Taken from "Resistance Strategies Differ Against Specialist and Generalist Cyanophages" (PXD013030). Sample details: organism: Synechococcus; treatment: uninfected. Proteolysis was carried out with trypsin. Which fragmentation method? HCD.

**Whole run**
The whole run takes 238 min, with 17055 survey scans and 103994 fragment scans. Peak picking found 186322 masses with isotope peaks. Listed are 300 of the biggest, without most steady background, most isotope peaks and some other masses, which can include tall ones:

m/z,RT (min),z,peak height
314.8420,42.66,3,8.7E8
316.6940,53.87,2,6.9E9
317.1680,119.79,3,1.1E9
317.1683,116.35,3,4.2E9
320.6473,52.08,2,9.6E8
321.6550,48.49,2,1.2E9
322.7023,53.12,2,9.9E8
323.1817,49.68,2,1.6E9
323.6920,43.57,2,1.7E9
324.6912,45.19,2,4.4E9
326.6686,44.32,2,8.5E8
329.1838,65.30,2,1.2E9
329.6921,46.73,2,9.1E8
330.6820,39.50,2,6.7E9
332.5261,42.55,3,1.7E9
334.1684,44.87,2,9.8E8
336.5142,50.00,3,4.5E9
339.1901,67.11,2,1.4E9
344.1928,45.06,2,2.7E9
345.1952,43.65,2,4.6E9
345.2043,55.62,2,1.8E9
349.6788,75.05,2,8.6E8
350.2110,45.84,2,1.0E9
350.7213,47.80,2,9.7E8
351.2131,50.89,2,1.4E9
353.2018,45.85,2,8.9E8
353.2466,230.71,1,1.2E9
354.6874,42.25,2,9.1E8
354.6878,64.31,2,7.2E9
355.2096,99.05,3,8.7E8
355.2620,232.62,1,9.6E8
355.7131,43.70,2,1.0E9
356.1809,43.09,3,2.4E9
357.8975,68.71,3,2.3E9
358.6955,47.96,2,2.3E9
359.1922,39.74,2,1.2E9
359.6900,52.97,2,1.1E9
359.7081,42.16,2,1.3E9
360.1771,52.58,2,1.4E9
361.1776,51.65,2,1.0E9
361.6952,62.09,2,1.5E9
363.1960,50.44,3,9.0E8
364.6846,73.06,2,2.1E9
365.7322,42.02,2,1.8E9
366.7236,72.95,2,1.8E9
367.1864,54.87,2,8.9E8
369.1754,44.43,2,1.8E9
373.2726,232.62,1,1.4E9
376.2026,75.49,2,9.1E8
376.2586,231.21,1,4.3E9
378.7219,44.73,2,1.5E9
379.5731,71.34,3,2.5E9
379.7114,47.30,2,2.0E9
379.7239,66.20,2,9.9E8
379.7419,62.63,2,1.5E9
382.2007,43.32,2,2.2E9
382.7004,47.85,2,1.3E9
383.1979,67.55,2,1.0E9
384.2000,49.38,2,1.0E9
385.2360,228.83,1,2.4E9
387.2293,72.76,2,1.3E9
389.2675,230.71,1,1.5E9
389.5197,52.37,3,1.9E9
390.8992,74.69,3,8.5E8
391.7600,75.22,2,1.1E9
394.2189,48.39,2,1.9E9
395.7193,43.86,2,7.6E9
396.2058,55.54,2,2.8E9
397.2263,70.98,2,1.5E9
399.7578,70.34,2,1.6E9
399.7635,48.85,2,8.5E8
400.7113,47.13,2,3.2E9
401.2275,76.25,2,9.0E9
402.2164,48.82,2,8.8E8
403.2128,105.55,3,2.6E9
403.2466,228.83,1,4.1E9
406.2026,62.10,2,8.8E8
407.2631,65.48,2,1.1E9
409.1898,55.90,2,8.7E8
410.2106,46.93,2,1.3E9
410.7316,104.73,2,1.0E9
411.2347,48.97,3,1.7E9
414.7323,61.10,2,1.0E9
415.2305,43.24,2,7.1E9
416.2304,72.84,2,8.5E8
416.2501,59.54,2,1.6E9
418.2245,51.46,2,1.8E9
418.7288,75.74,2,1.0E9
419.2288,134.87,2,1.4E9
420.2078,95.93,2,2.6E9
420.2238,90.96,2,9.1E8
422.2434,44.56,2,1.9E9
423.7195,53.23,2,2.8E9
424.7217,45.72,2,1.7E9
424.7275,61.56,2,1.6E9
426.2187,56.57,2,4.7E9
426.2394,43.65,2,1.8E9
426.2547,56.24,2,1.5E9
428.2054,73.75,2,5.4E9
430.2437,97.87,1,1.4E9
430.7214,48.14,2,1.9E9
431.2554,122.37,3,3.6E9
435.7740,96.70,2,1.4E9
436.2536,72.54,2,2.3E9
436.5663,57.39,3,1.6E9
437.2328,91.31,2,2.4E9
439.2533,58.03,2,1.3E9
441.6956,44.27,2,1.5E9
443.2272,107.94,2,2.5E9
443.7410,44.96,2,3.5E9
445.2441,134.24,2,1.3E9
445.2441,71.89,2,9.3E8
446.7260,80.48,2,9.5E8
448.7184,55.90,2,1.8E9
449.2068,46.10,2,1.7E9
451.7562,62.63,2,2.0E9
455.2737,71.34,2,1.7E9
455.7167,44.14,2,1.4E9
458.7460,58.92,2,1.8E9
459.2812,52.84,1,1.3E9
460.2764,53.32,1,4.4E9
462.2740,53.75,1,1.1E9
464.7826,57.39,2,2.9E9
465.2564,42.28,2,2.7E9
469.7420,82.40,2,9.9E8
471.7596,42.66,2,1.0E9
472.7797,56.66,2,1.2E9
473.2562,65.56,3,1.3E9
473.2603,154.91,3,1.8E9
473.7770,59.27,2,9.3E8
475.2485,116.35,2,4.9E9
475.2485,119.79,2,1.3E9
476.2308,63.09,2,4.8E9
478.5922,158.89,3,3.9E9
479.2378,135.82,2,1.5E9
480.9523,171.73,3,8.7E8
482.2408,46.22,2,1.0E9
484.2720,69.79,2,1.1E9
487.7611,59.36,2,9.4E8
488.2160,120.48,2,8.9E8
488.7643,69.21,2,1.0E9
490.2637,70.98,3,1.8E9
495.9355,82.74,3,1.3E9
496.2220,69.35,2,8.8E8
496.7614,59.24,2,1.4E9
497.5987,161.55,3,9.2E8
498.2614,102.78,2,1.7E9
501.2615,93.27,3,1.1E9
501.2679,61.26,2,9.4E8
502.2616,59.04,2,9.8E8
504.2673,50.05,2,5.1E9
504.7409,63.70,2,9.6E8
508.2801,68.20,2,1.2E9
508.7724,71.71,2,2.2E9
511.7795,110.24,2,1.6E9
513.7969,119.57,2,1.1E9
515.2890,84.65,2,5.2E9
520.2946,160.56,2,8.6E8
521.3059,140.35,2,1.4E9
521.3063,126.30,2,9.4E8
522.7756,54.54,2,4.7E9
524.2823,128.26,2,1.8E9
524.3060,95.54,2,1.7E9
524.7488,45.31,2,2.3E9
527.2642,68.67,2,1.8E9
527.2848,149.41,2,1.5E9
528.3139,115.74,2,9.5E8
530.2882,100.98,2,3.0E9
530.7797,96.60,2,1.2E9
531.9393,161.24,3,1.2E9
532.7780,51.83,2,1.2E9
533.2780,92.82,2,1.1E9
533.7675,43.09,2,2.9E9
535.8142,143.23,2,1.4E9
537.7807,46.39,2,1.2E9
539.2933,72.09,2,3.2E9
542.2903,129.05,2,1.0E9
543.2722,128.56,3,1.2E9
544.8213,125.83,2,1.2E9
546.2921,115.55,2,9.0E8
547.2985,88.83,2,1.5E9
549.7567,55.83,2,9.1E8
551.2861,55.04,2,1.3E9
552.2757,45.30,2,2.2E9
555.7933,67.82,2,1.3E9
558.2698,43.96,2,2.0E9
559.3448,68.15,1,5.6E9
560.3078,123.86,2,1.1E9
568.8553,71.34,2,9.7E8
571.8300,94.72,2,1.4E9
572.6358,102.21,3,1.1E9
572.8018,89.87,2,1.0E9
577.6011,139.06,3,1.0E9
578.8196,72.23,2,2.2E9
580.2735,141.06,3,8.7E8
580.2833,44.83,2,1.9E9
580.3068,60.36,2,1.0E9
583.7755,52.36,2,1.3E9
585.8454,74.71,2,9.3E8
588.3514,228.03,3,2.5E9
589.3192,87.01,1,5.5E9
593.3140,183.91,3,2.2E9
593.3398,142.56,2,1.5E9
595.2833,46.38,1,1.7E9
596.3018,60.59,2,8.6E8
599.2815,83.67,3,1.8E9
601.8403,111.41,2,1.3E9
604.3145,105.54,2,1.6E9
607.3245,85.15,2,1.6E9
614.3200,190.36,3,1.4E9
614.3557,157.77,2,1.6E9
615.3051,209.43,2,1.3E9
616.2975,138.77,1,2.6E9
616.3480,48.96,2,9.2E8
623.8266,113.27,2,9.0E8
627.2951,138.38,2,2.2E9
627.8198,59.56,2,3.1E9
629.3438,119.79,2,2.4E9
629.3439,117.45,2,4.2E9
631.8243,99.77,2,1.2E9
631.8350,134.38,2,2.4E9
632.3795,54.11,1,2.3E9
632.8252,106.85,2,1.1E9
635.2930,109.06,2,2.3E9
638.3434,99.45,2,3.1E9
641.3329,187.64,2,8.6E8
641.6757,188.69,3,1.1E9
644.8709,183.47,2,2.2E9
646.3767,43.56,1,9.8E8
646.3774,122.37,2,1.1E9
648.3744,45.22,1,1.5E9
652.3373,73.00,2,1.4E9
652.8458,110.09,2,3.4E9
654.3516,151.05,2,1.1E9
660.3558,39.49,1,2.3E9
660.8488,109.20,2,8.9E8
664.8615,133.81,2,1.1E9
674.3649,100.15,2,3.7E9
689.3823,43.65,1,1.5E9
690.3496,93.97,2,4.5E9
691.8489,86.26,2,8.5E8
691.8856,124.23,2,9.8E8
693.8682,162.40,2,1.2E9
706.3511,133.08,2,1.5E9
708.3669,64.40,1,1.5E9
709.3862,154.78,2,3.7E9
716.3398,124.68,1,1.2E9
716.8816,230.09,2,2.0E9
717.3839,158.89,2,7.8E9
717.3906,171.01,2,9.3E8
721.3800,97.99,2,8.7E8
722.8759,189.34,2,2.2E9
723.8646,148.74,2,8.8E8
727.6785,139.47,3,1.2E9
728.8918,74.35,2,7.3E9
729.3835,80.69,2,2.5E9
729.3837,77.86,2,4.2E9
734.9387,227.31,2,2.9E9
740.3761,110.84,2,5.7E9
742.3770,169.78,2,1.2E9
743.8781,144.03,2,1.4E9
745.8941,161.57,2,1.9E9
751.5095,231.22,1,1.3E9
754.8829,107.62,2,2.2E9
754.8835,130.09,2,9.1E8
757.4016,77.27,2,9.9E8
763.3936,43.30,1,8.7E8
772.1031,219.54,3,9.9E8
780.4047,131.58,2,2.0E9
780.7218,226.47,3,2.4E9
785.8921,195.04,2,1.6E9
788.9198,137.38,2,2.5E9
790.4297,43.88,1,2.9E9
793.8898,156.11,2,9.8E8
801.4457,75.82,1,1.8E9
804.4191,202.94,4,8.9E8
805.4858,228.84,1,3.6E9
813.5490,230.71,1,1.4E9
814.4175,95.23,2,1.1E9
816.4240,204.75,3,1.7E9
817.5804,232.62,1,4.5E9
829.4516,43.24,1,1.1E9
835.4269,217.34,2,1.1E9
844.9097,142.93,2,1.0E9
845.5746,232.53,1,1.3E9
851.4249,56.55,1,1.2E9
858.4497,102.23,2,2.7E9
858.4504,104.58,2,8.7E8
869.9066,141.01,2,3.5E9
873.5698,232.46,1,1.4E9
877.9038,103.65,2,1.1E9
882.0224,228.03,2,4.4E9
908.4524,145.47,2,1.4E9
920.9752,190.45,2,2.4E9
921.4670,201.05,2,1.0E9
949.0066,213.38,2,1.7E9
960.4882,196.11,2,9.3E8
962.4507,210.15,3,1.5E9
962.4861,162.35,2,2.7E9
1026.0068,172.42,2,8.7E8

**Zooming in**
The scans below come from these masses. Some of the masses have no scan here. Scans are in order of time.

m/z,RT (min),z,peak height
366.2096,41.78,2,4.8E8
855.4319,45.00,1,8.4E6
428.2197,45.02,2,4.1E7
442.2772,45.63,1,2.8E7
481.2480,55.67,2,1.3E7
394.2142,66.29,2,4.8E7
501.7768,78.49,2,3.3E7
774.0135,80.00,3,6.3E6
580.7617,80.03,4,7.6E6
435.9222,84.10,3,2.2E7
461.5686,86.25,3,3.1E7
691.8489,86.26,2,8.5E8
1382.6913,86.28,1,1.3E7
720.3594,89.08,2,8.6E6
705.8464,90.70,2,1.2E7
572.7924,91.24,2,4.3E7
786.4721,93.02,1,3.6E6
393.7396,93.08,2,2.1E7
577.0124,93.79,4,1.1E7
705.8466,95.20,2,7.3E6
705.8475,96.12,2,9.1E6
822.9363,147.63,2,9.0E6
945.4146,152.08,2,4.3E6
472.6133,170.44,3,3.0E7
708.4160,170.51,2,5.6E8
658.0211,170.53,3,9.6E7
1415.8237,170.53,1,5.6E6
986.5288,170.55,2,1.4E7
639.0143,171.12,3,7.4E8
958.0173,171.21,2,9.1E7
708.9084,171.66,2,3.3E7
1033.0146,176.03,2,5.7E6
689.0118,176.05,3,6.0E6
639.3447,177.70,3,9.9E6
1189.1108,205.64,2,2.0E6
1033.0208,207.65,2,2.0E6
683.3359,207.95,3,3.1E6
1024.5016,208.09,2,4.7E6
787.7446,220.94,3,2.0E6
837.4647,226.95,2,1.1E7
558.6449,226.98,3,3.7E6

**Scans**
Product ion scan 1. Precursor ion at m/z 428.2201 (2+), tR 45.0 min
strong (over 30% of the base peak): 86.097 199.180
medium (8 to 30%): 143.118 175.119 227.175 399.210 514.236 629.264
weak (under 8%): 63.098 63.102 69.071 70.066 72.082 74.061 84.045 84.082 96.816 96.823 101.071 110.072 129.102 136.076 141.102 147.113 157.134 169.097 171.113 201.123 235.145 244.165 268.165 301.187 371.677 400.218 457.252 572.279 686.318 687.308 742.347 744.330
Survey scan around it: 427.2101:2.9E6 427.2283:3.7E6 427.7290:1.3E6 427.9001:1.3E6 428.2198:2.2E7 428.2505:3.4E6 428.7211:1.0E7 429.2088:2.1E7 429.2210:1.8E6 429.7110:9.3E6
Match: ILDN[+0.9840]SHR
Match confidence: high, 99%
Fragment matches: imm(L/I) at 86.097; imm(H) at 110.072; y1 at 175.119; a2 at 199.180; b2 at 227.175; y6 2+ at 371.677; y3 at 399.210; y4 at 514.236; y5 at 629.264; y6 at 742.347

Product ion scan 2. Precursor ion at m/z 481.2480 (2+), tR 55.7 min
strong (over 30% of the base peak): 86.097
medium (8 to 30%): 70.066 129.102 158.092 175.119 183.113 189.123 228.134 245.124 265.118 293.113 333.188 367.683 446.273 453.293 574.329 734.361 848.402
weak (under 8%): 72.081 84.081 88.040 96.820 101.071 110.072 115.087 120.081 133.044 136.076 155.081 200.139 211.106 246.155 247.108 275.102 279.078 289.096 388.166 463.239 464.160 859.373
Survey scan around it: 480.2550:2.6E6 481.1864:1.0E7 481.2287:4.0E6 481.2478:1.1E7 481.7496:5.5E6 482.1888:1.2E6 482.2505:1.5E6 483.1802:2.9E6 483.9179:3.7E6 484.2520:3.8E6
Match: LNC[+57.0215]QISAR
Match confidence: high, 99%
Fragment matches: imm(L/I) at 86.097; imm(Q) at 101.071; imm(C(cam)) at 133.044; y1-NH3 at 158.092; y1 at 175.119; a2 at 200.139; b2-NH3 at 211.106; b2 at 228.134; y2 at 246.155; internal-C[+57.0215]Q at 289.096; y3 at 333.188; y6 2+ at 367.683; b3 at 388.166; y4 at 446.273; y5 at 574.329; y6 at 734.361; y7 at 848.402

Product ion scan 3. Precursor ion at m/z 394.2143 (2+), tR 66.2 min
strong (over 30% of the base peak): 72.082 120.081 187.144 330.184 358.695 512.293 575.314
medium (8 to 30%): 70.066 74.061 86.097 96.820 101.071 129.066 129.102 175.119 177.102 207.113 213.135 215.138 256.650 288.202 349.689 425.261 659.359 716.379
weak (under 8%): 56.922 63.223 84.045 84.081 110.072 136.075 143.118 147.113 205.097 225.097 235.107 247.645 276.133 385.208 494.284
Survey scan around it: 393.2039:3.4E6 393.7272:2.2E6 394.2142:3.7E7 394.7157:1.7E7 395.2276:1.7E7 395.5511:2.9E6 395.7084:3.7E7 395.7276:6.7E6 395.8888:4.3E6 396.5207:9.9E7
Match: AGFSHLR
Match confidence: high, 99%
Fragment matches: imm(L/I) at 86.097; a2 at 101.071; imm(H) at 110.072; imm(F) at 120.081; b2 at 129.066; y1 at 175.119; internal-GF-CO at 177.102; internal-GF at 205.097; internal-FS-CO at 207.113; internal-SH at 225.097; internal-FS at 235.107; y4-H2O 2+ at 247.645; y4 2+ at 256.650; b3 at 276.133; y2 at 288.202; y5 2+ at 330.184; y6-H2O 2+ at 349.689; y6 2+ at 358.695; precursor-H2O 2+ at 385.208; y3 at 425.261; y4-H2O at 494.284; y4 at 512.293; y5 at 659.359; y6 at 716.379

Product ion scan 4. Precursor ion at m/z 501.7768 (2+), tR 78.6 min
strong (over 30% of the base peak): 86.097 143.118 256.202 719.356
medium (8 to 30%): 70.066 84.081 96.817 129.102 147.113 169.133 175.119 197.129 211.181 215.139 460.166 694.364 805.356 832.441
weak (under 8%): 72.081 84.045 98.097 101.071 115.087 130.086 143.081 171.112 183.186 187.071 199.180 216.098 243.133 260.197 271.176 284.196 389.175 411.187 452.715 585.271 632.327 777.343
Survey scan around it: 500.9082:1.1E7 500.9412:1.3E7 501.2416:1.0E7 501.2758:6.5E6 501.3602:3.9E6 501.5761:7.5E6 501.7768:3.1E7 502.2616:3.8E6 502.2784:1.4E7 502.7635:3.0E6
Match: [+57.0215]-LLSQDEIK
Match confidence: fairly high, 85%
Fragment matches: imm(E-H2O) at 84.045; imm(K-NH3) at 84.081; imm(L/I) at 86.097; imm(Q) at 101.071; y1-H2O at 129.102; y1-NH3 at 130.086; a1 at 143.118; y1 at 147.113; b1 at 171.112; internal-EI-CO at 215.139; internal-SQ at 216.098; internal-EI at 243.133; a2 at 256.202; y2 at 260.197; b2 at 284.196; internal-SQDE at 460.166; y5 at 632.327; y6 at 719.356; y7 at 832.441

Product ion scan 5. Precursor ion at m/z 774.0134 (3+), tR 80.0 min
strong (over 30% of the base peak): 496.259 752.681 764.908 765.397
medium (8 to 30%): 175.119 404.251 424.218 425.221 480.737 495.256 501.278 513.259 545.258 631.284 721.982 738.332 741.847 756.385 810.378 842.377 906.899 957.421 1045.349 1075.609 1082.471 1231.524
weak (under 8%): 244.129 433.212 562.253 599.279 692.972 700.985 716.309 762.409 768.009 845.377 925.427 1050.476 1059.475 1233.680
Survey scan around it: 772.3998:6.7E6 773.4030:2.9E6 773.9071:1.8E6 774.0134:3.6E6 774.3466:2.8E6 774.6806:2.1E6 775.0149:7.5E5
Match: GVSYTEHAVDGDEPGRDAM[+15.9949]AAR
Match confidence: fairly high, 90%
Fragment matches: y1 at 175.119; b3 at 244.129; y9 2+ at 480.737; y10-CH4SO 2+ at 513.259; y10 2+ at 545.258; y12-CH4SO 2+ at 599.279; y12 2+ at 631.284; y19 3+ at 692.972; y20 3+ at 721.982; y14 2+ at 738.332; precursor-CH4SO 3+ at 752.681; precursor-H2O 3+ at 768.009; y16-CH4SO 2+ at 810.378; y16 2+ at 842.377; b8 at 845.377; y17 2+ at 906.899; y18-CH4SO 2+ at 925.427; y18 2+ at 957.421; y20-CH4SO 2+ at 1050.476; b10 at 1059.475; y20 2+ at 1082.471; b12 at 1231.524

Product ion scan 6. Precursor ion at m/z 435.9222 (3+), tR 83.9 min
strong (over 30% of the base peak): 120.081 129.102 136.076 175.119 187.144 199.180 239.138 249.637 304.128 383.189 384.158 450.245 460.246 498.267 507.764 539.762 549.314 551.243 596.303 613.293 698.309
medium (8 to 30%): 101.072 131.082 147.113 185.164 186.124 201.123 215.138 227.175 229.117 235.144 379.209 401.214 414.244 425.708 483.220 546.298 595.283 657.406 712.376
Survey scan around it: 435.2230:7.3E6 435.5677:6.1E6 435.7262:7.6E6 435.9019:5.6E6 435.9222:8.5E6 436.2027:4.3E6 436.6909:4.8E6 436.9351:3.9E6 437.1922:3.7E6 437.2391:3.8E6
Match: no confident match

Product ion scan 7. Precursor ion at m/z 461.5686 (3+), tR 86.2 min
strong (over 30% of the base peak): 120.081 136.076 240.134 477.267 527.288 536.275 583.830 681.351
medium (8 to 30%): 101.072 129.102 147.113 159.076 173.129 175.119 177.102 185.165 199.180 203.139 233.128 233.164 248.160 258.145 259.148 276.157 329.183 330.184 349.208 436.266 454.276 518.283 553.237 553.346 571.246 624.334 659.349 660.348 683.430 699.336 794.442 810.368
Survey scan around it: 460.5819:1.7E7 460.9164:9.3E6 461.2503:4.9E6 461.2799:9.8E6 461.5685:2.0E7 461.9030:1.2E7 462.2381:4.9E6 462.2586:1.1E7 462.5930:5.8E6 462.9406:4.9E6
Match: ASNQTSLGFGATTK
Match confidence: high, 99%
Fragment matches: imm(Q) at 101.072; imm(F) at 120.081; y1-H2O at 129.102; y1 at 147.113; b2 at 159.076; internal-SLG-H2O at 240.134; y2 at 248.160; internal-SLG at 258.145; y3 at 349.208; y5 at 477.267; b6-H2O at 571.246; y6 at 624.334; y7 at 681.351; y8 at 794.442

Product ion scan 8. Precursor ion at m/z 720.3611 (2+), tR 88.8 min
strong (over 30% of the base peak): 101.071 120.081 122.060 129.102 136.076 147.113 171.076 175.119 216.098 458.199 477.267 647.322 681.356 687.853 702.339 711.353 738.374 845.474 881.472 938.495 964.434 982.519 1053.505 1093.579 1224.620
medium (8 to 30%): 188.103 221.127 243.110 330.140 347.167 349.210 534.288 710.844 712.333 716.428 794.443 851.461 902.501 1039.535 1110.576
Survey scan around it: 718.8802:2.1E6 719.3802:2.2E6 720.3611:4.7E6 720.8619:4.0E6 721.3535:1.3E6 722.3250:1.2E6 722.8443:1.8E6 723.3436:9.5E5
Compared with scan 7, the neutral mass is about 57.02 Da heavier. Recurring here: that scan's y1, y3, y5, y7 and y8. Shifted by that mass: that scan's b2 to 216.098.
Match: [+57.0215]-ASNQTSLGFGATTK
Match confidence: low, 60%
Fragment matches: a1 at 101.071; imm(F) at 120.081; y1-H2O at 129.102; y1 at 147.113; a2 at 188.103; b2 at 216.098; internal-NQ at 243.110; b3 at 330.140; y3 at 349.210; b4 at 458.199; y5 at 477.267; y13-H2O 2+ at 647.322; y7 at 681.356; precursor-H2O 2+ at 711.353; y8 at 794.443; y9 at 881.472; y10 at 982.519; y11 at 1110.576; y12 at 1224.620

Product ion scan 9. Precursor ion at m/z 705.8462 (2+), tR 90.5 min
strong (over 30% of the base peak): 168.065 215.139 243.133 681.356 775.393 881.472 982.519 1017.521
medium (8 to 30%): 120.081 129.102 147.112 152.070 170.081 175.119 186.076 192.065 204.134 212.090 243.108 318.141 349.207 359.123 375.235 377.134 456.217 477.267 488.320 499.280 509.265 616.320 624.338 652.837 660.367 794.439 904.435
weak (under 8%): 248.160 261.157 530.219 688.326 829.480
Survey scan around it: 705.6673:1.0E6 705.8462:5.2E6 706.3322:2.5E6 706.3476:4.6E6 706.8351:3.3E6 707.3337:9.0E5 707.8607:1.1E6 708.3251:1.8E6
Compared with scan 7, this peptide measures about 27.99 Da heavier. The peaks in common include scan 7's y1, y2, y3, y5, y6, y7 and y8.
Match: AS[+27.9949]NQTSLGFGATTK
Match confidence: medium, 75%
Alternative assignments: [+27.9949]-ASNQTSLGFGATTK (very low, 10%)
Too few site-determining ions to place the modification firmly.
Fragment matches under the best match: imm(F) at 120.081; y1-H2O at 129.102; y1 at 147.112; y2 at 248.160; y3 at 349.207; y5 at 477.267; b5 at 530.219; y6 at 624.338; y7 at 681.356; y8 at 794.439; y9 at 881.472; y10 at 982.519

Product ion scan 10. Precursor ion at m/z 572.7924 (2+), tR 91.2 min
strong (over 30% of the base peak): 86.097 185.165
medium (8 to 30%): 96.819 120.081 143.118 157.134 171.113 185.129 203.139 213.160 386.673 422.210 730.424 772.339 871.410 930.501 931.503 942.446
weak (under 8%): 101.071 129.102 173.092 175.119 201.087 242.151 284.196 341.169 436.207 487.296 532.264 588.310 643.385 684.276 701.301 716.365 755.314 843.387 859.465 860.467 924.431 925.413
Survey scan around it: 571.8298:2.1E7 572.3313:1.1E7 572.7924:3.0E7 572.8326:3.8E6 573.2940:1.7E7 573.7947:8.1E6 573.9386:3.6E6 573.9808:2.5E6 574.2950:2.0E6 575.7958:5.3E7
Match: AVAQGQC[+57.0215]GVALA
Match confidence: fairly high, 85%
Fragment matches: imm(L/I) at 86.097; imm(Q) at 101.071; a2 at 143.118; b2 at 171.113; y2-H2O at 185.129; y2 at 203.139; b3 at 242.151; internal-VAL at 284.196; b8-NH3 at 755.314; b8 at 772.339; b9 at 871.410; b10-H2O at 924.431; b10-NH3 at 925.413; b10 at 942.446

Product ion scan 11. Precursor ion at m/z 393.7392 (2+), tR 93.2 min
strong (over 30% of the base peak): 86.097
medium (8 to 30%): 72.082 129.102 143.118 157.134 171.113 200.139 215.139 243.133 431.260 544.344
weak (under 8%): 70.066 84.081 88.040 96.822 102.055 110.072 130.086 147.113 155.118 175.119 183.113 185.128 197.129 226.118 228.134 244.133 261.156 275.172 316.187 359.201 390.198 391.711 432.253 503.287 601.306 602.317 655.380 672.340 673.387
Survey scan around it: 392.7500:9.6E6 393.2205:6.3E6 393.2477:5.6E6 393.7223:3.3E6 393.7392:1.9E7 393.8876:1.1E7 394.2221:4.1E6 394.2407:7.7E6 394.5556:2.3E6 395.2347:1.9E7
Match: LELGLNK
Match confidence: high, 99%
Fragment matches: imm(K-NH3) at 84.081; imm(L/I) at 86.097; imm(E) at 102.055; y1-H2O at 129.102; y1-NH3 at 130.086; internal-LG-CO at 143.118; y1 at 147.113; internal-LG at 171.113; internal-LN-CO at 200.139; a2 at 215.139; internal-LN at 228.134; b2 at 243.133; y2 at 261.156; y4 at 431.260; y5 at 544.344; y6-H2O at 655.380; y6 at 673.387

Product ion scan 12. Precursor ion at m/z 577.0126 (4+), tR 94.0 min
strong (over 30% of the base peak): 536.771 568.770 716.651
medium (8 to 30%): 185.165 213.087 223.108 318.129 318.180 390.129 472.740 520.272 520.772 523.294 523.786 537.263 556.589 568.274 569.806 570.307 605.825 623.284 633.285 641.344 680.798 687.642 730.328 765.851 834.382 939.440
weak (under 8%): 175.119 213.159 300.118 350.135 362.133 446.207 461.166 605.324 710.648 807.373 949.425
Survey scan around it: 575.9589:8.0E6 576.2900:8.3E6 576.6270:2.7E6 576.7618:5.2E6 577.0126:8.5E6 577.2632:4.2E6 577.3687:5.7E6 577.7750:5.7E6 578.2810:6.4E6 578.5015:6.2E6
Match: GVSYTEHAVDGDEPGRDAMAAR with an M+1 precursor
Match confidence: fairly high, 90%
Fragment matches: y1 at 175.119; y9 2+ at 472.740; y10 2+ at 537.263; y16 3+ at 556.589; y12 2+ at 623.284; y18 3+ at 633.285; y19 3+ at 687.642; b21 3+ at 710.648; y20 3+ at 716.651; y14 2+ at 730.328; y15 2+ at 765.851; y16 2+ at 834.382; y18 2+ at 949.425

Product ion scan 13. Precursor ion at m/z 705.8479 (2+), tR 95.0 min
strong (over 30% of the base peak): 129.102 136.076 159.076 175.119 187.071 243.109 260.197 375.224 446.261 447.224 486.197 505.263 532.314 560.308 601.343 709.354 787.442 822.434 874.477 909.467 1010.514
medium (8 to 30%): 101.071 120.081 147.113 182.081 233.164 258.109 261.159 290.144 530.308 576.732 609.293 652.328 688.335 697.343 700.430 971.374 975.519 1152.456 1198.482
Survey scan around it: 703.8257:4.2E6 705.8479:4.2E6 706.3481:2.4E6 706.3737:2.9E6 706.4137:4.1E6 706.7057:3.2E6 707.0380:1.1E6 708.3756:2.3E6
Match: ASNQTSLGFGATT[+27.9949]K
Match confidence: low, 45%
Alternative assignments: ASNQTSLGFGAT[+27.9949]TK (low, 45%)
Too few site-determining ions to place the modification firmly.
Fragment matches under the best match: imm(Q) at 101.071; imm(F) at 120.081; y1-H2O at 129.102; y1 at 147.113; b2 at 159.076; y5 at 505.263; y6 at 652.328; y7 at 709.354; y8 at 822.434; y9 at 909.467; y10 at 1010.514

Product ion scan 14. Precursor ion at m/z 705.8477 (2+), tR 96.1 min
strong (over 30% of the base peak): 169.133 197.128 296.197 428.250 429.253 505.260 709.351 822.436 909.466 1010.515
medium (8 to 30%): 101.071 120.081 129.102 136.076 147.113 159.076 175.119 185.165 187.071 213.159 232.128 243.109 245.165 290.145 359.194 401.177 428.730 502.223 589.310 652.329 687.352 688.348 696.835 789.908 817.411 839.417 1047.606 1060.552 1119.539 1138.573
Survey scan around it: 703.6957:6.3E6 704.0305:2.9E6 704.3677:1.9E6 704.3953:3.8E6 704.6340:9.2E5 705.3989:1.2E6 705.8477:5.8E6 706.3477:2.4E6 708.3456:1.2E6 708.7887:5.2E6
Match: ASNQTSLGFGAT[+27.9949]TK
Match confidence: low, 45%
Alternative assignments: ASNQTSLGFGATT[+27.9949]K (low, 45%)
Too few site-determining ions to place the modification firmly.
Fragment matches under the best match: imm(Q) at 101.071; imm(F) at 120.081; y1-H2O at 129.102; y1 at 147.113; b2 at 159.076; internal-NQ at 243.109; y3-H2O at 359.194; b4 at 401.177; b5 at 502.223; y5 at 505.260; y6 at 652.329; precursor-H2O 2+ at 696.835; y7 at 709.351; y8 at 822.436; y9 at 909.466; y10 at 1010.515; y11 at 1138.573

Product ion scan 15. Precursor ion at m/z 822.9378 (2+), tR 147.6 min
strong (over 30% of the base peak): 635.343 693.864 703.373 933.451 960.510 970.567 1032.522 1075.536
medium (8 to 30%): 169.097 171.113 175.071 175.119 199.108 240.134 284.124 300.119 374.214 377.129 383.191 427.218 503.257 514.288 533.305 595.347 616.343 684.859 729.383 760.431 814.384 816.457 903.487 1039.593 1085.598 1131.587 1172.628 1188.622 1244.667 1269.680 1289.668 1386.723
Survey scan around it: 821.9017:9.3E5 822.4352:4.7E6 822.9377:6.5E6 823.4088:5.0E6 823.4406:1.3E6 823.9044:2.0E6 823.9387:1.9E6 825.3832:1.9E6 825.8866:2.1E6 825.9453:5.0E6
Match: AETVLVVPLTSDTDGK
Match confidence: fairly high, 90%
Fragment matches: b3-H2O at 284.124; b4-H2O at 383.191; b5 at 514.288; b6-H2O at 595.347; y9 at 933.451; y10 at 1032.522; y11 at 1131.587; y12 at 1244.667
Probably mixed in: VSAPTLDGSLSLEAQR/2 at m/z 822.43, with y1 at 175.119; y3 at 374.214; y4 at 503.257; y5 at 616.343; y6 at 703.373; y7 at 816.457; y8 at 903.487; y9 at 960.510; y10 at 1075.536; y11 at 1188.622; y12 at 1289.668; y13 at 1386.723

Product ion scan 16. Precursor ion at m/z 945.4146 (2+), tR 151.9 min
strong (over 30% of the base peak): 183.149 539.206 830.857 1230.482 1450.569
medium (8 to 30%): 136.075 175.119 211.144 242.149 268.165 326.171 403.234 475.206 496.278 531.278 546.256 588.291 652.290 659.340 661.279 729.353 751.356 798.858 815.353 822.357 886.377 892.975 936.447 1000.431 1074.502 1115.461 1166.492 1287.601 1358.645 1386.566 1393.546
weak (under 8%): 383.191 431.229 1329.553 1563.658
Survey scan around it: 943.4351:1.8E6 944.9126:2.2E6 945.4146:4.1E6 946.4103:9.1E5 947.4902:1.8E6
Match: LDPLGYDDNAYIGM[+15.9949]C[+57.0215]R with an M+1 precursor
Match confidence: high, 99%
Fragment matches: imm(Y) at 136.075; y1 at 175.119; internal-PL-CO at 183.149; internal-PL at 211.144; internal-PLG at 268.165; b3 at 326.171; internal-DPLG at 383.191; internal-PLGY at 431.229; y4-CH4SO at 475.206; b5 at 496.278; y4 at 539.206; internal-PLGYD at 546.256; y5-CH4SO at 588.291; y5 at 652.290; b6 at 659.340; internal-PLGYDD at 661.279; y6-CH4SO at 751.356; y14-CH4SO 2+ at 798.858; y6 at 815.353; y14 2+ at 830.857; y8 at 1000.431; y9 at 1115.461; y10-CH4SO at 1166.492; y10 at 1230.482; y11-CH4SO at 1329.553; y12-CH4SO at 1386.566; y11 at 1393.546; y12 at 1450.569; y13 at 1563.658

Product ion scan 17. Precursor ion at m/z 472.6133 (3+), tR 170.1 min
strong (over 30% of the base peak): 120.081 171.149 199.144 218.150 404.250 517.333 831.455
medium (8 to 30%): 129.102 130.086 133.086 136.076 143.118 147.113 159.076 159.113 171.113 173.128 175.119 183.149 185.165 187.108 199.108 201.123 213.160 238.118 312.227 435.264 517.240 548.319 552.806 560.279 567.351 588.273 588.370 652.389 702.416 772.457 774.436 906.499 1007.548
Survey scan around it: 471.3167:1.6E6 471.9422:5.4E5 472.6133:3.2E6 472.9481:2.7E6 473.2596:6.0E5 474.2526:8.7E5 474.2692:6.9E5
Match: VVLPTGFNAISVAK
Match confidence: high, 99%
Fragment matches: imm(F) at 120.081; y1-H2O at 129.102; y1-NH3 at 130.086; internal-VA-CO at 143.118; y1 at 147.113; internal-TG at 159.076; y3 2+ at 159.113; internal-VA at 171.113; a2 at 171.149; internal-VL-CO at 185.165; internal-SV at 187.108; internal-PT at 199.108; b2 at 199.144; y2-NH3 at 201.123; internal-VL at 213.160; y2 at 218.150; b3 at 312.227; y4 at 404.250; internal-PTGFN at 517.240; y5 at 517.333; y11 2+ at 552.806; b6 at 567.351; internal-PTGFNA at 588.273; y6 at 588.370; y7 at 702.416; y9 at 906.499; y10 at 1007.548

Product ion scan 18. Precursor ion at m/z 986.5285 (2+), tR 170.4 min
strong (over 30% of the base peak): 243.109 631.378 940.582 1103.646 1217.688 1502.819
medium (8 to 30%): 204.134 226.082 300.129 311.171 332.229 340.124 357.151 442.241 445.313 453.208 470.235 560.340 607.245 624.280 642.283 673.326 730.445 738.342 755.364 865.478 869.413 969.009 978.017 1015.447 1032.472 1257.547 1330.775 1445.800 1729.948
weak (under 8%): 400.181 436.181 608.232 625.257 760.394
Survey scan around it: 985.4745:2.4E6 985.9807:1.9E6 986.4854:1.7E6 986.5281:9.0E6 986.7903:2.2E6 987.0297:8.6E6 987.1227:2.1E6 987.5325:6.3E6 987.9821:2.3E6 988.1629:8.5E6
Match: NQGGLGDINYPLVADLK[+57.0215]K
Match confidence: low, 40%
Alternative assignments: NQGGLGDINYPLVADLKK[+57.0215] (very low, 35%)
Too few site-determining ions to place the modification firmly.
Fragment matches under the best match: b2-NH3 at 226.082; b2 at 243.109; b3 at 300.129; y2 at 332.229; b4-NH3 at 340.124; b4 at 357.151; internal-GDIN at 400.181; a5 at 442.241; y3 at 445.313; b5-NH3 at 453.208; b5 at 470.235; y4 at 560.340; b7-NH3 at 625.257; y5 at 631.378; b7 at 642.283; y6 at 730.445; b8-NH3 at 738.342; b8 at 755.364; y16 2+ at 865.478; b9 at 869.413; y8 at 940.582; precursor-NH3 2+ at 978.017; b10-NH3 at 1015.447; b10 at 1032.472; y9 at 1103.646; y10 at 1217.688; y11 at 1330.775; y12 at 1445.800; y13 at 1502.819; y16 at 1729.948

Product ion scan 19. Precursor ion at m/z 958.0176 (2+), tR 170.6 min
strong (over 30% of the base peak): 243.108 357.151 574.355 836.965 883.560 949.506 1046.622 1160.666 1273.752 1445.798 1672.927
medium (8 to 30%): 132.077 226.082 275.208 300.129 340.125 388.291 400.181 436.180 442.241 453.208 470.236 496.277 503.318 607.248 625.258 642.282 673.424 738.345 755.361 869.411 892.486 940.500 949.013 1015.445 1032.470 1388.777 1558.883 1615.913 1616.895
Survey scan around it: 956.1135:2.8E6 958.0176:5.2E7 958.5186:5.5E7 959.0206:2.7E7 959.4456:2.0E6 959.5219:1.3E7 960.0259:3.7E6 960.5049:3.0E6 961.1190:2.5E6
Match: NQGGLGDINYPLVADLKK
Match confidence: high, 99%
Fragment matches: b2-NH3 at 226.082; b2 at 243.108; y2 at 275.208; b3 at 300.129; b4-NH3 at 340.125; b4 at 357.151; y3 at 388.291; internal-GDIN at 400.181; a5 at 442.241; b5-NH3 at 453.208; b5 at 470.236; internal-PLVAD at 496.277; y4 at 503.318; y5 at 574.355; b7-NH3 at 625.258; b7 at 642.282; y6 at 673.424; b8-NH3 at 738.345; b8 at 755.361; y16 2+ at 836.965; b9 at 869.411; y8 at 883.560; y17-NH3 2+ at 892.486; precursor-H2O 2+ at 949.013; precursor-NH3 2+ at 949.506; b10-NH3 at 1015.445; b10 at 1032.470; y9 at 1046.622; y10 at 1160.666; y11 at 1273.752; y12 at 1388.777; y13 at 1445.798; y14 at 1558.883; y15 at 1615.913; y16 at 1672.927

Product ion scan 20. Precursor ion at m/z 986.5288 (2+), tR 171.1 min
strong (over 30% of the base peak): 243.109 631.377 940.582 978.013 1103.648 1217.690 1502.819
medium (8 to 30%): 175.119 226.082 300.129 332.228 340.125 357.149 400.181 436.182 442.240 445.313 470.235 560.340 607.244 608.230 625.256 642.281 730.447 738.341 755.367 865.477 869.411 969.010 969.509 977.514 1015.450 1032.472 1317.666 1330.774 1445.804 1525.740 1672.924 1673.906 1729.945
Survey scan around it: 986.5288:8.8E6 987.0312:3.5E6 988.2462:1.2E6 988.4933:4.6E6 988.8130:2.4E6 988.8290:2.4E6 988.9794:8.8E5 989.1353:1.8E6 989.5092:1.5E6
Relative to scan 19, this peptide measures about 57.02 Da heavier. The peaks in common include scan 19's b2, b3, b4, b5, b7, b8, b9 and b10. Moved by the same mass: scan 19's y2 to 332.228, y3 to 445.313, y4 to 560.340, y5 to 631.377, y6 to 730.447.
Match: NQGGLGDINYPLVADLK[+57.0215]K
Match confidence: medium, 75%
Fragment matches: b2-NH3 at 226.082; b2 at 243.109; b3 at 300.129; y2 at 332.228; b4-NH3 at 340.125; b4 at 357.149; internal-GDIN at 400.181; a5 at 442.240; y3 at 445.313; b5 at 470.235; y4 at 560.340; b7-NH3 at 625.256; y5 at 631.377; b7 at 642.281; y6 at 730.447; b8-NH3 at 738.341; b8 at 755.367; y16 2+ at 865.477; b9 at 869.411; y8 at 940.582; precursor-H2O 2+ at 977.514; precursor-NH3 2+ at 978.013; b10-NH3 at 1015.450; b10 at 1032.472; y9 at 1103.648; y10 at 1217.690; y11 at 1330.774; y12 at 1445.804; y13 at 1502.819; y15 at 1672.924; y16 at 1729.945

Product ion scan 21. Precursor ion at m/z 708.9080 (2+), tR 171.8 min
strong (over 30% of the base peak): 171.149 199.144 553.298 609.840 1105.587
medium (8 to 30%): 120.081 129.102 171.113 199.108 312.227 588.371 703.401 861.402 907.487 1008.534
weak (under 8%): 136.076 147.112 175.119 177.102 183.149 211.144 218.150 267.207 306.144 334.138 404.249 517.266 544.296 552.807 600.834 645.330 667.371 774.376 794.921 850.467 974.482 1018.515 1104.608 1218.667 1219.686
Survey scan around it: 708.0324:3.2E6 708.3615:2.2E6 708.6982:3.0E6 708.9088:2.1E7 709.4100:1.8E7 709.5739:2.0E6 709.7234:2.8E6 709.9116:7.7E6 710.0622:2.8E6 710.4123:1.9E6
Against scan 17, this peptide measures about 0.98 Da heavier. Recurring here: scan 17's b2, b3, y1, y2, y4 and y6. Moved by the same mass, divided by the ion's charge: scan 17's y7 to 703.401, y9 to 907.487, y10 to 1008.534, y11 2+ to 553.298.
Match: VVLPTGFN[+0.9840]AISVAK
Match confidence: high, 99%
Fragment matches: imm(F) at 120.081; y1-H2O at 129.102; y1 at 147.112; internal-VA at 171.113; a2 at 171.149; internal-LP-CO at 183.149; internal-PT at 199.108; b2 at 199.144; internal-LP at 211.144; y2 at 218.150; internal-TGF at 306.144; b3 at 312.227; internal-FN[+0.9840]A at 334.138; y4 at 404.249; y11-H2O 2+ at 544.296; y11 2+ at 553.298; y6 at 588.371; y12-H2O 2+ at 600.834; y12 2+ at 609.840; y7 at 703.401; y8 at 850.467; y9 at 907.487; y10 at 1008.534; y11 at 1105.587; y12 at 1218.667

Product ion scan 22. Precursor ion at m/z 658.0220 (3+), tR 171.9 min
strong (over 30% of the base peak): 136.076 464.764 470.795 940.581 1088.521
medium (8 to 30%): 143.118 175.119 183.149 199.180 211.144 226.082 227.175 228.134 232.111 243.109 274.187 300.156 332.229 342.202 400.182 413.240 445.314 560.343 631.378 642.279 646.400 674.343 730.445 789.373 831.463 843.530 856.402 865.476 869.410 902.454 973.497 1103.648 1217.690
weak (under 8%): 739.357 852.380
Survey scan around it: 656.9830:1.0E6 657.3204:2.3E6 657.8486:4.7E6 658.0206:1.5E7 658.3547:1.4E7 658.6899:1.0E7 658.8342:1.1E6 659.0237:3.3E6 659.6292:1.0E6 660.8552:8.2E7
Compared with scan 19, this peptide measures about 57.02 Da heavier. Recurring here: that scan's b2, b7 and b9. Moved by the same mass: that scan's y2 to 332.229, y3 to 445.314, y4 to 560.343, y5 to 631.378, y6 to 730.445.
Match: NQGGLGDINYPLVADLK[+57.0215]K
Match confidence: medium, 70%
Alternative assignments: NQGGLGDINYPLVADLKK[+57.0215] (very low, 5%)
Too few site-determining ions to place the modification firmly.
Fragment matches under the best match: imm(Y) at 136.076; internal-PL-CO at 183.149; internal-PL at 211.144; b2-NH3 at 226.082; internal-IN at 228.134; b2 at 243.109; internal-ADL at 300.156; y2 at 332.229; internal-GDIN at 400.182; y3 at 445.314; y8 2+ at 470.795; y4 at 560.343; y5 at 631.378; b7 at 642.279; y6 at 730.445; y7 at 843.530; b9-NH3 at 852.380; y16 2+ at 865.476; b9 at 869.410; y8 at 940.581; y9 at 1103.648; y10 at 1217.690

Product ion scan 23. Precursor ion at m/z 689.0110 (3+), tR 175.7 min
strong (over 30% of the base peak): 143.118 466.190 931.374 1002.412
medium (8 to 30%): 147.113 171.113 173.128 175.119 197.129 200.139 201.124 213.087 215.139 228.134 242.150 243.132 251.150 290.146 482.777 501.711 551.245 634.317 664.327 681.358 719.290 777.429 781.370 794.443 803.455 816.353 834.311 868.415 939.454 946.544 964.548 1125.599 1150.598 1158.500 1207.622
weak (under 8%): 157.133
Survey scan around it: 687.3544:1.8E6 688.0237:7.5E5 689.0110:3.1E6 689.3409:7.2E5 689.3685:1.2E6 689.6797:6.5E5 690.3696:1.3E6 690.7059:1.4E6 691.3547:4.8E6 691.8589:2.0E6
Match: QPGDAVLLLGVAPDEQGDDR
Match confidence: high, 99%
Fragment matches: internal-AV-CO at 143.118; internal-AV at 171.113; y1 at 175.119; internal-PD at 213.087; internal-GVA at 228.134; y2 at 290.146; y8 2+ at 466.190; y9 2+ at 501.711; y10 2+ at 551.245; b7-NH3 at 664.327; b7 at 681.358; y6 at 719.290; b8 at 794.443; y8 at 931.374; b10-H2O at 946.544; b10 at 964.548; y9 at 1002.412; y11 at 1158.500

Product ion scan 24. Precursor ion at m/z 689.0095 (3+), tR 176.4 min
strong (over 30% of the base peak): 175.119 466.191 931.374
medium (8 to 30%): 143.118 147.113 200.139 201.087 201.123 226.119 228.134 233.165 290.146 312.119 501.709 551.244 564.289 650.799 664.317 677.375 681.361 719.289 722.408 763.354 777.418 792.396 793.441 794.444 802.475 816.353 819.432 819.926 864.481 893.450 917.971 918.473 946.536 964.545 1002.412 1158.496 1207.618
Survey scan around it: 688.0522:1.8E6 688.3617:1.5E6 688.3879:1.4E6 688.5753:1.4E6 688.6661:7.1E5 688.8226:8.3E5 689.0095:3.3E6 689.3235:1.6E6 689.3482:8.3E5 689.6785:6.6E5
Same precursor as scan 23. Shared peaks include that scan's y2, y6, y8, y8 2+, y9, y9 2+, y10 2+ and y11.
Match: QPGDAVLLLGVAPDEQGDDR
Match confidence: high, 99%
Fragment matches: y1 at 175.119; b2 at 226.119; internal-GVA at 228.134; y2 at 290.146; y8 2+ at 466.191; y9 2+ at 501.709; y10 2+ at 551.244; b7 at 681.361; y6 at 719.289; b8-NH3 at 777.418; b8 at 794.444; y8 at 931.374; b10-H2O at 946.536; b10 at 964.545; y9 at 1002.412; y11 at 1158.496

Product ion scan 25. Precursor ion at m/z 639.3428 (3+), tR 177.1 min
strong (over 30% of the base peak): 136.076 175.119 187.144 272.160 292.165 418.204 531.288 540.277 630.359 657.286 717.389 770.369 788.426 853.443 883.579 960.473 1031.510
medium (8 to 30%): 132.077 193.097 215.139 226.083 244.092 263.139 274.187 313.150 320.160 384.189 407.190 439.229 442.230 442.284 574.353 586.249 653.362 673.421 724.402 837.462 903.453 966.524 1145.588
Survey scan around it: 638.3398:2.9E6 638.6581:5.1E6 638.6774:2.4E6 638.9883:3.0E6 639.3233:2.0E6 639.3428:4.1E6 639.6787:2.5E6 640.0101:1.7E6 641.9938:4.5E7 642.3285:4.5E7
Match: NQGGLGDIN[+0.9840]YPLVADLKK
Match confidence: very low, 25%
Alternative assignments: N[+0.9840]QGGLGDINYPLVADLKK (very low, 25%); NQ[+0.9840]GGLGDINYPLVADLKK (very low, 5%)
Too few site-determining ions to place the modification firmly.
Fragment matches under the best match: imm(Y) at 136.076; b2-NH3 at 226.083; y8 2+ at 442.284; y5 at 574.353; y6 at 673.421; y16 2+ at 837.462

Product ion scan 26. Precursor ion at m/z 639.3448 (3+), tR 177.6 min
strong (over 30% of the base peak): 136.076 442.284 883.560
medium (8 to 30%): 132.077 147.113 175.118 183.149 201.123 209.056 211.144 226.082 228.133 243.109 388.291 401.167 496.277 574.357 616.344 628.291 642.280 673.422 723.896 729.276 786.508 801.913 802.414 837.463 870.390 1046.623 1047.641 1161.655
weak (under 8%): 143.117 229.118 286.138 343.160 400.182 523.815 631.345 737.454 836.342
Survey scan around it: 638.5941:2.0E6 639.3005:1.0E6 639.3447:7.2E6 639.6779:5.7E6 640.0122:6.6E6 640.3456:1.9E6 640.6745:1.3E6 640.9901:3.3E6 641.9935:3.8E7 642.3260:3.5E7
Compared with scan 19, the neutral mass is about 0.99 Da heavier. The peaks in common include that scan's b2, b7, y3, y5, y6, y8 and y9. Shifted by that mass, divided by the ion's charge: that scan's b9 to 870.390, y10 to 1161.655, y16 2+ to 837.463.
Match: NQGGLGDIN[+0.9840]YPLVADLKK
Match confidence: high, 99%
Fragment matches: imm(Y) at 136.076; y1 at 147.113; internal-PL-CO at 183.149; internal-DI-CO at 201.123; internal-PL at 211.144; b2-NH3 at 226.082; internal-GGL at 228.133; internal-DI at 229.118; b2 at 243.109; internal-LGD at 286.138; internal-GLGD at 343.160; y3 at 388.291; internal-GDIN[+0.9840] at 401.167; y8 2+ at 442.284; internal-PLVAD at 496.277; y9 2+ at 523.815; y5 at 574.357; b7 at 642.280; y6 at 673.422; y13 2+ at 723.896; y7 at 786.508; y16 2+ at 837.463; b9 at 870.390; y8 at 883.560; y9 at 1046.623; y10 at 1161.655

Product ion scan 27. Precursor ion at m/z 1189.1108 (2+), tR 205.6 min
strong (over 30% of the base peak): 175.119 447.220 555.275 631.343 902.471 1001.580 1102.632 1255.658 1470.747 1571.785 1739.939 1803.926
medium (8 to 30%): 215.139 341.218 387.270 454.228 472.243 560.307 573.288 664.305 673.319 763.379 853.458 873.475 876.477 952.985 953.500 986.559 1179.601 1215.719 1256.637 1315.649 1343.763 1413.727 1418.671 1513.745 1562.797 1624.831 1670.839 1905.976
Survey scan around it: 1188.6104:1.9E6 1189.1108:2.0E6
Match: GLETATPDTM[+15.9949]QLTPAEAFVLVR with an M+1 precursor
Match confidence: fairly high, 90%
Fragment matches: y1 at 175.119; internal-LT at 215.139; y3 at 387.270; b5-H2O at 454.228; b5 at 472.243; b6-H2O at 555.275; b6 at 573.288; y16 2+ at 902.471; y17 2+ at 952.985; y9 at 1001.580; y10 at 1102.632; precursor-H2O 2+ at 1179.601; y11 at 1215.719; y12 at 1343.763; y16-CH4SO at 1739.939; y16 at 1803.926

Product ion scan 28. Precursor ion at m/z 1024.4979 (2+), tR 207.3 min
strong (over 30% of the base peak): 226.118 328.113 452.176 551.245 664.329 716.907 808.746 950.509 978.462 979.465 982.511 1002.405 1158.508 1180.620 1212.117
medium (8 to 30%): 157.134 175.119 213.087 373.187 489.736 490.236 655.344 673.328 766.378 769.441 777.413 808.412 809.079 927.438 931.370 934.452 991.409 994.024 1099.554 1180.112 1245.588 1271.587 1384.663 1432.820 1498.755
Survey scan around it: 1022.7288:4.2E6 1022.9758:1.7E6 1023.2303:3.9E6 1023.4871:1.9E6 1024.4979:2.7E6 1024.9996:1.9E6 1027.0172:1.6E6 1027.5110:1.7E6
Relative to scan 24, this peptide measures about 17.03 Da lighter. The peaks in common include scan 24's y1, y8, y9 and y11. Moved by the same mass: that scan's b7 to 664.329, b8 to 777.413.
Match: [-17.0265]-QPGDAVLLLGVAPDEQGDDR
Match confidence: fairly high, 90%
Fragment matches: y1 at 175.119; b5 at 452.176; b6 at 551.245; b7 at 664.329; b8 at 777.413; y8 at 931.370; y9 at 1002.405; y11 at 1158.508; y12 at 1271.587; y13 at 1384.663

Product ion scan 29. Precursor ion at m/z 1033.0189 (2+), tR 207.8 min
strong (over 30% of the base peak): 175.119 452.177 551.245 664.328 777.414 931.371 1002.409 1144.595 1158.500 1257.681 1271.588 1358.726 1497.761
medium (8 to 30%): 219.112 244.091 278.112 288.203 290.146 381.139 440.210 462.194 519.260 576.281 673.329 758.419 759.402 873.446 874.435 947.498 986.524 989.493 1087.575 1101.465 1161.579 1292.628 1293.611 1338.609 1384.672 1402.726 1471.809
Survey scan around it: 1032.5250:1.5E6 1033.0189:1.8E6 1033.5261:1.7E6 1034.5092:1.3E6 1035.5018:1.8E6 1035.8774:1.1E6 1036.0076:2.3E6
The same neutral mass as scan 23, in a different charge state, but 32 min later. Recurring here: that scan's y1, y2, y8, y9, y10 2+ and y11.
Match: QPGDAVLLLGVAPDEQGDDR
Match confidence: fairly high, 90%
Fragment matches: y1 at 175.119; internal-GDA at 244.091; y2 at 290.146; b4-NH3 at 381.139; b5-NH3 at 452.177; y4 at 462.194; y10 2+ at 551.245; b7-NH3 at 664.328; b8-NH3 at 777.414; y8 at 931.371; y9 at 1002.409; y10 at 1101.465; y11 at 1158.500; y12 at 1271.588; y13 at 1384.672; y14 at 1497.761

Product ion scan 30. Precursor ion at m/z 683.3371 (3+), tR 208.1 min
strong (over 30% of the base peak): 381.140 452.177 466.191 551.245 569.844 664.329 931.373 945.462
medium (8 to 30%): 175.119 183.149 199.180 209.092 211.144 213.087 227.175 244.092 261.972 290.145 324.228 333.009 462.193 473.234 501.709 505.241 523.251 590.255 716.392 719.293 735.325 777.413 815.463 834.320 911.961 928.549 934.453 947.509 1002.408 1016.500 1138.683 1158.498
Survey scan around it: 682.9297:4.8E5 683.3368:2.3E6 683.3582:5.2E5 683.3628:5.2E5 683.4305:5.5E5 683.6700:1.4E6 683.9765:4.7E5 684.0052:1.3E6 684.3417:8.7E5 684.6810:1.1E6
Same neutral mass as scan 28, in a different charge state. The peaks in common include that scan's b5, b6, b7, b8, y1, y8, y9 and y11.
Match: [-17.0265]-QPGDAVLLLGVAPDEQGDDR
Match confidence: high, 99%
Fragment matches: y1 at 175.119; internal-LL-CO at 199.180; b2 at 209.092; internal-PD at 213.087; internal-LL at 227.175; internal-GDA at 244.092; y2 at 290.145; b4 at 381.140; b5 at 452.177; y4 at 462.193; y8 2+ at 466.191; y9 2+ at 501.709; a6 at 523.251; b6 at 551.245; y5 at 590.255; b7 at 664.329; y6 at 719.293; b8 at 777.413; y7 at 834.320; y8 at 931.373; b10 at 947.509; y9 at 1002.408; y11 at 1158.498

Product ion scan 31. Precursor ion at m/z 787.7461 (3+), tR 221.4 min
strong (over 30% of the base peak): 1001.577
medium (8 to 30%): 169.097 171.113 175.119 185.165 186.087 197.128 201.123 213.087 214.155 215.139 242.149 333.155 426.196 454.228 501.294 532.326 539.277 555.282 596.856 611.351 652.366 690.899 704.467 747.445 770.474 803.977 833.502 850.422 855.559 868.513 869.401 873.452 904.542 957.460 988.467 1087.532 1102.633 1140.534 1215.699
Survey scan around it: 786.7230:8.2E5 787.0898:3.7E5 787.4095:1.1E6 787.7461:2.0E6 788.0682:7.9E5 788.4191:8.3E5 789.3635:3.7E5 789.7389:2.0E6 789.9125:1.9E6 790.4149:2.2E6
Match: GLETATPDTMQLTPAEAFVLVR with an M+1 precursor
Match confidence: fairly high, 90%
Fragment matches: b2 at 171.113; y1 at 175.119; b5-H2O at 454.228; y9 2+ at 501.294; b6-H2O at 555.282; y7 at 833.502; y8 at 904.542; y9 at 1001.577; y10 at 1102.633; y11 at 1215.699

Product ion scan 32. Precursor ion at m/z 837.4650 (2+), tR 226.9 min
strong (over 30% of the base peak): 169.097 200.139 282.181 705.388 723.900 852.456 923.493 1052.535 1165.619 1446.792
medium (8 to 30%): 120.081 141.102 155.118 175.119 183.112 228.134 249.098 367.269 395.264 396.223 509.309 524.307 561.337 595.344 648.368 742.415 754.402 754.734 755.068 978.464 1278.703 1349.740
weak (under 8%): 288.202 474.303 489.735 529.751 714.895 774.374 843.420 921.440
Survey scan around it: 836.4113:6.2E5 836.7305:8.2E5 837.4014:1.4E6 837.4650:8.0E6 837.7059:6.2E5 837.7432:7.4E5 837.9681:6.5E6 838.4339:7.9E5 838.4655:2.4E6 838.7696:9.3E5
Match: NIPALLEAFGSSSVLR
Match confidence: high, 99%
Fragment matches: imm(F) at 120.081; internal-PA-CO at 141.102; internal-PA at 169.097; y1 at 175.119; a2 at 200.139; b2 at 228.134; internal-IPA at 282.181; y2 at 288.202; internal-IPAL at 395.264; b4 at 396.223; y4 at 474.303; b5 at 509.309; internal-PALLE at 524.307; y5 at 561.337; internal-PALLEA at 595.344; y6 at 648.368; y7 at 705.388; y14-H2O 2+ at 714.895; y14 2+ at 723.900; y8 at 852.456; y9 at 923.493; y10 at 1052.535; y11 at 1165.619; y12 at 1278.703; y13 at 1349.740; y14 at 1446.792

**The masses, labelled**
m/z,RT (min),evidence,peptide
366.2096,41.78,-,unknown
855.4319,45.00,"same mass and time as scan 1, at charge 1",ILDN[+0.9840]SHR
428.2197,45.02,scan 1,ILDN[+0.9840]SHR
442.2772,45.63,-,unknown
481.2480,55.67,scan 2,LNC[+57.0215]QISAR
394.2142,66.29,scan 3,AGFSHLR
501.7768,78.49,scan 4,[+57.0215]-LLSQDEIK
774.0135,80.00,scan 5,GVSYTEHAVDGDEPGRDAM[+15.9949]AAR
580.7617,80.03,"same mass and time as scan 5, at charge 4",GVSYTEHAVDGDEPGRDAM[+15.9949]AAR
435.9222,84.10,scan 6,unknown
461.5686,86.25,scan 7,ASNQTSLGFGATTK
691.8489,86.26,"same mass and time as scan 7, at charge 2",ASNQTSLGFGATTK
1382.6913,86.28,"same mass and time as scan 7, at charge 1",ASNQTSLGFGATTK
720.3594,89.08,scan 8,[+57.0215]-ASNQTSLGFGATTK (uncertain)
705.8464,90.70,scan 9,AS[+27.9949]NQTSLGFGATTK (site uncertain)
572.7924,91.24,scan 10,AVAQGQC[+57.0215]GVALA
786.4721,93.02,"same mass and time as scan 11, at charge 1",LELGLNK
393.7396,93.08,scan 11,LELGLNK
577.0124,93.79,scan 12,GVSYTEHAVDGDEPGRDAMAAR with an M+1 precursor
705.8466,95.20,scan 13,ASNQTSLGFGATT[+27.9949]K (site uncertain)
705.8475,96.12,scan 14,ASNQTSLGFGAT[+27.9949]TK (site uncertain)
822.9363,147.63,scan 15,AETVLVVPLTSDTDGK
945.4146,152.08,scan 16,LDPLGYDDNAYIGM[+15.9949]C[+57.0215]R with an M+1 precursor
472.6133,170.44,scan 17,VVLPTGFNAISVAK
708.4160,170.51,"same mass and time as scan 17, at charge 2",VVLPTGFNAISVAK
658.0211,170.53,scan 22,NQGGLGDINYPLVADLK[+57.0215]K (uncertain)
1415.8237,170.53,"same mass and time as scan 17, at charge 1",VVLPTGFNAISVAK
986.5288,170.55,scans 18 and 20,NQGGLGDINYPLVADLK[+57.0215]K (uncertain)
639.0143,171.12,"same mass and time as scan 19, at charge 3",NQGGLGDINYPLVADLKK
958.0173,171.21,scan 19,NQGGLGDINYPLVADLKK
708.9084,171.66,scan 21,VVLPTGFN[+0.9840]AISVAK
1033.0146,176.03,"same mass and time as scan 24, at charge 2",QPGDAVLLLGVAPDEQGDDR
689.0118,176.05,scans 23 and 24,QPGDAVLLLGVAPDEQGDDR
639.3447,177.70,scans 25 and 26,NQGGLGDIN[+0.9840]YPLVADLKK
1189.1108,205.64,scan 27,GLETATPDTM[+15.9949]QLTPAEAFVLVR with an M+1 precursor
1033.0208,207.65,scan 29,QPGDAVLLLGVAPDEQGDDR
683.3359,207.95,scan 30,[-17.0265]-QPGDAVLLLGVAPDEQGDDR
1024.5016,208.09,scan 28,[-17.0265]-QPGDAVLLLGVAPDEQGDDR
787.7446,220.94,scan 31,GLETATPDTMQLTPAEAFVLVR with an M+1 precursor
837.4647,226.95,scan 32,NIPALLEAFGSSSVLR
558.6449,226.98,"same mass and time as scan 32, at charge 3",NIPALLEAFGSSSVLR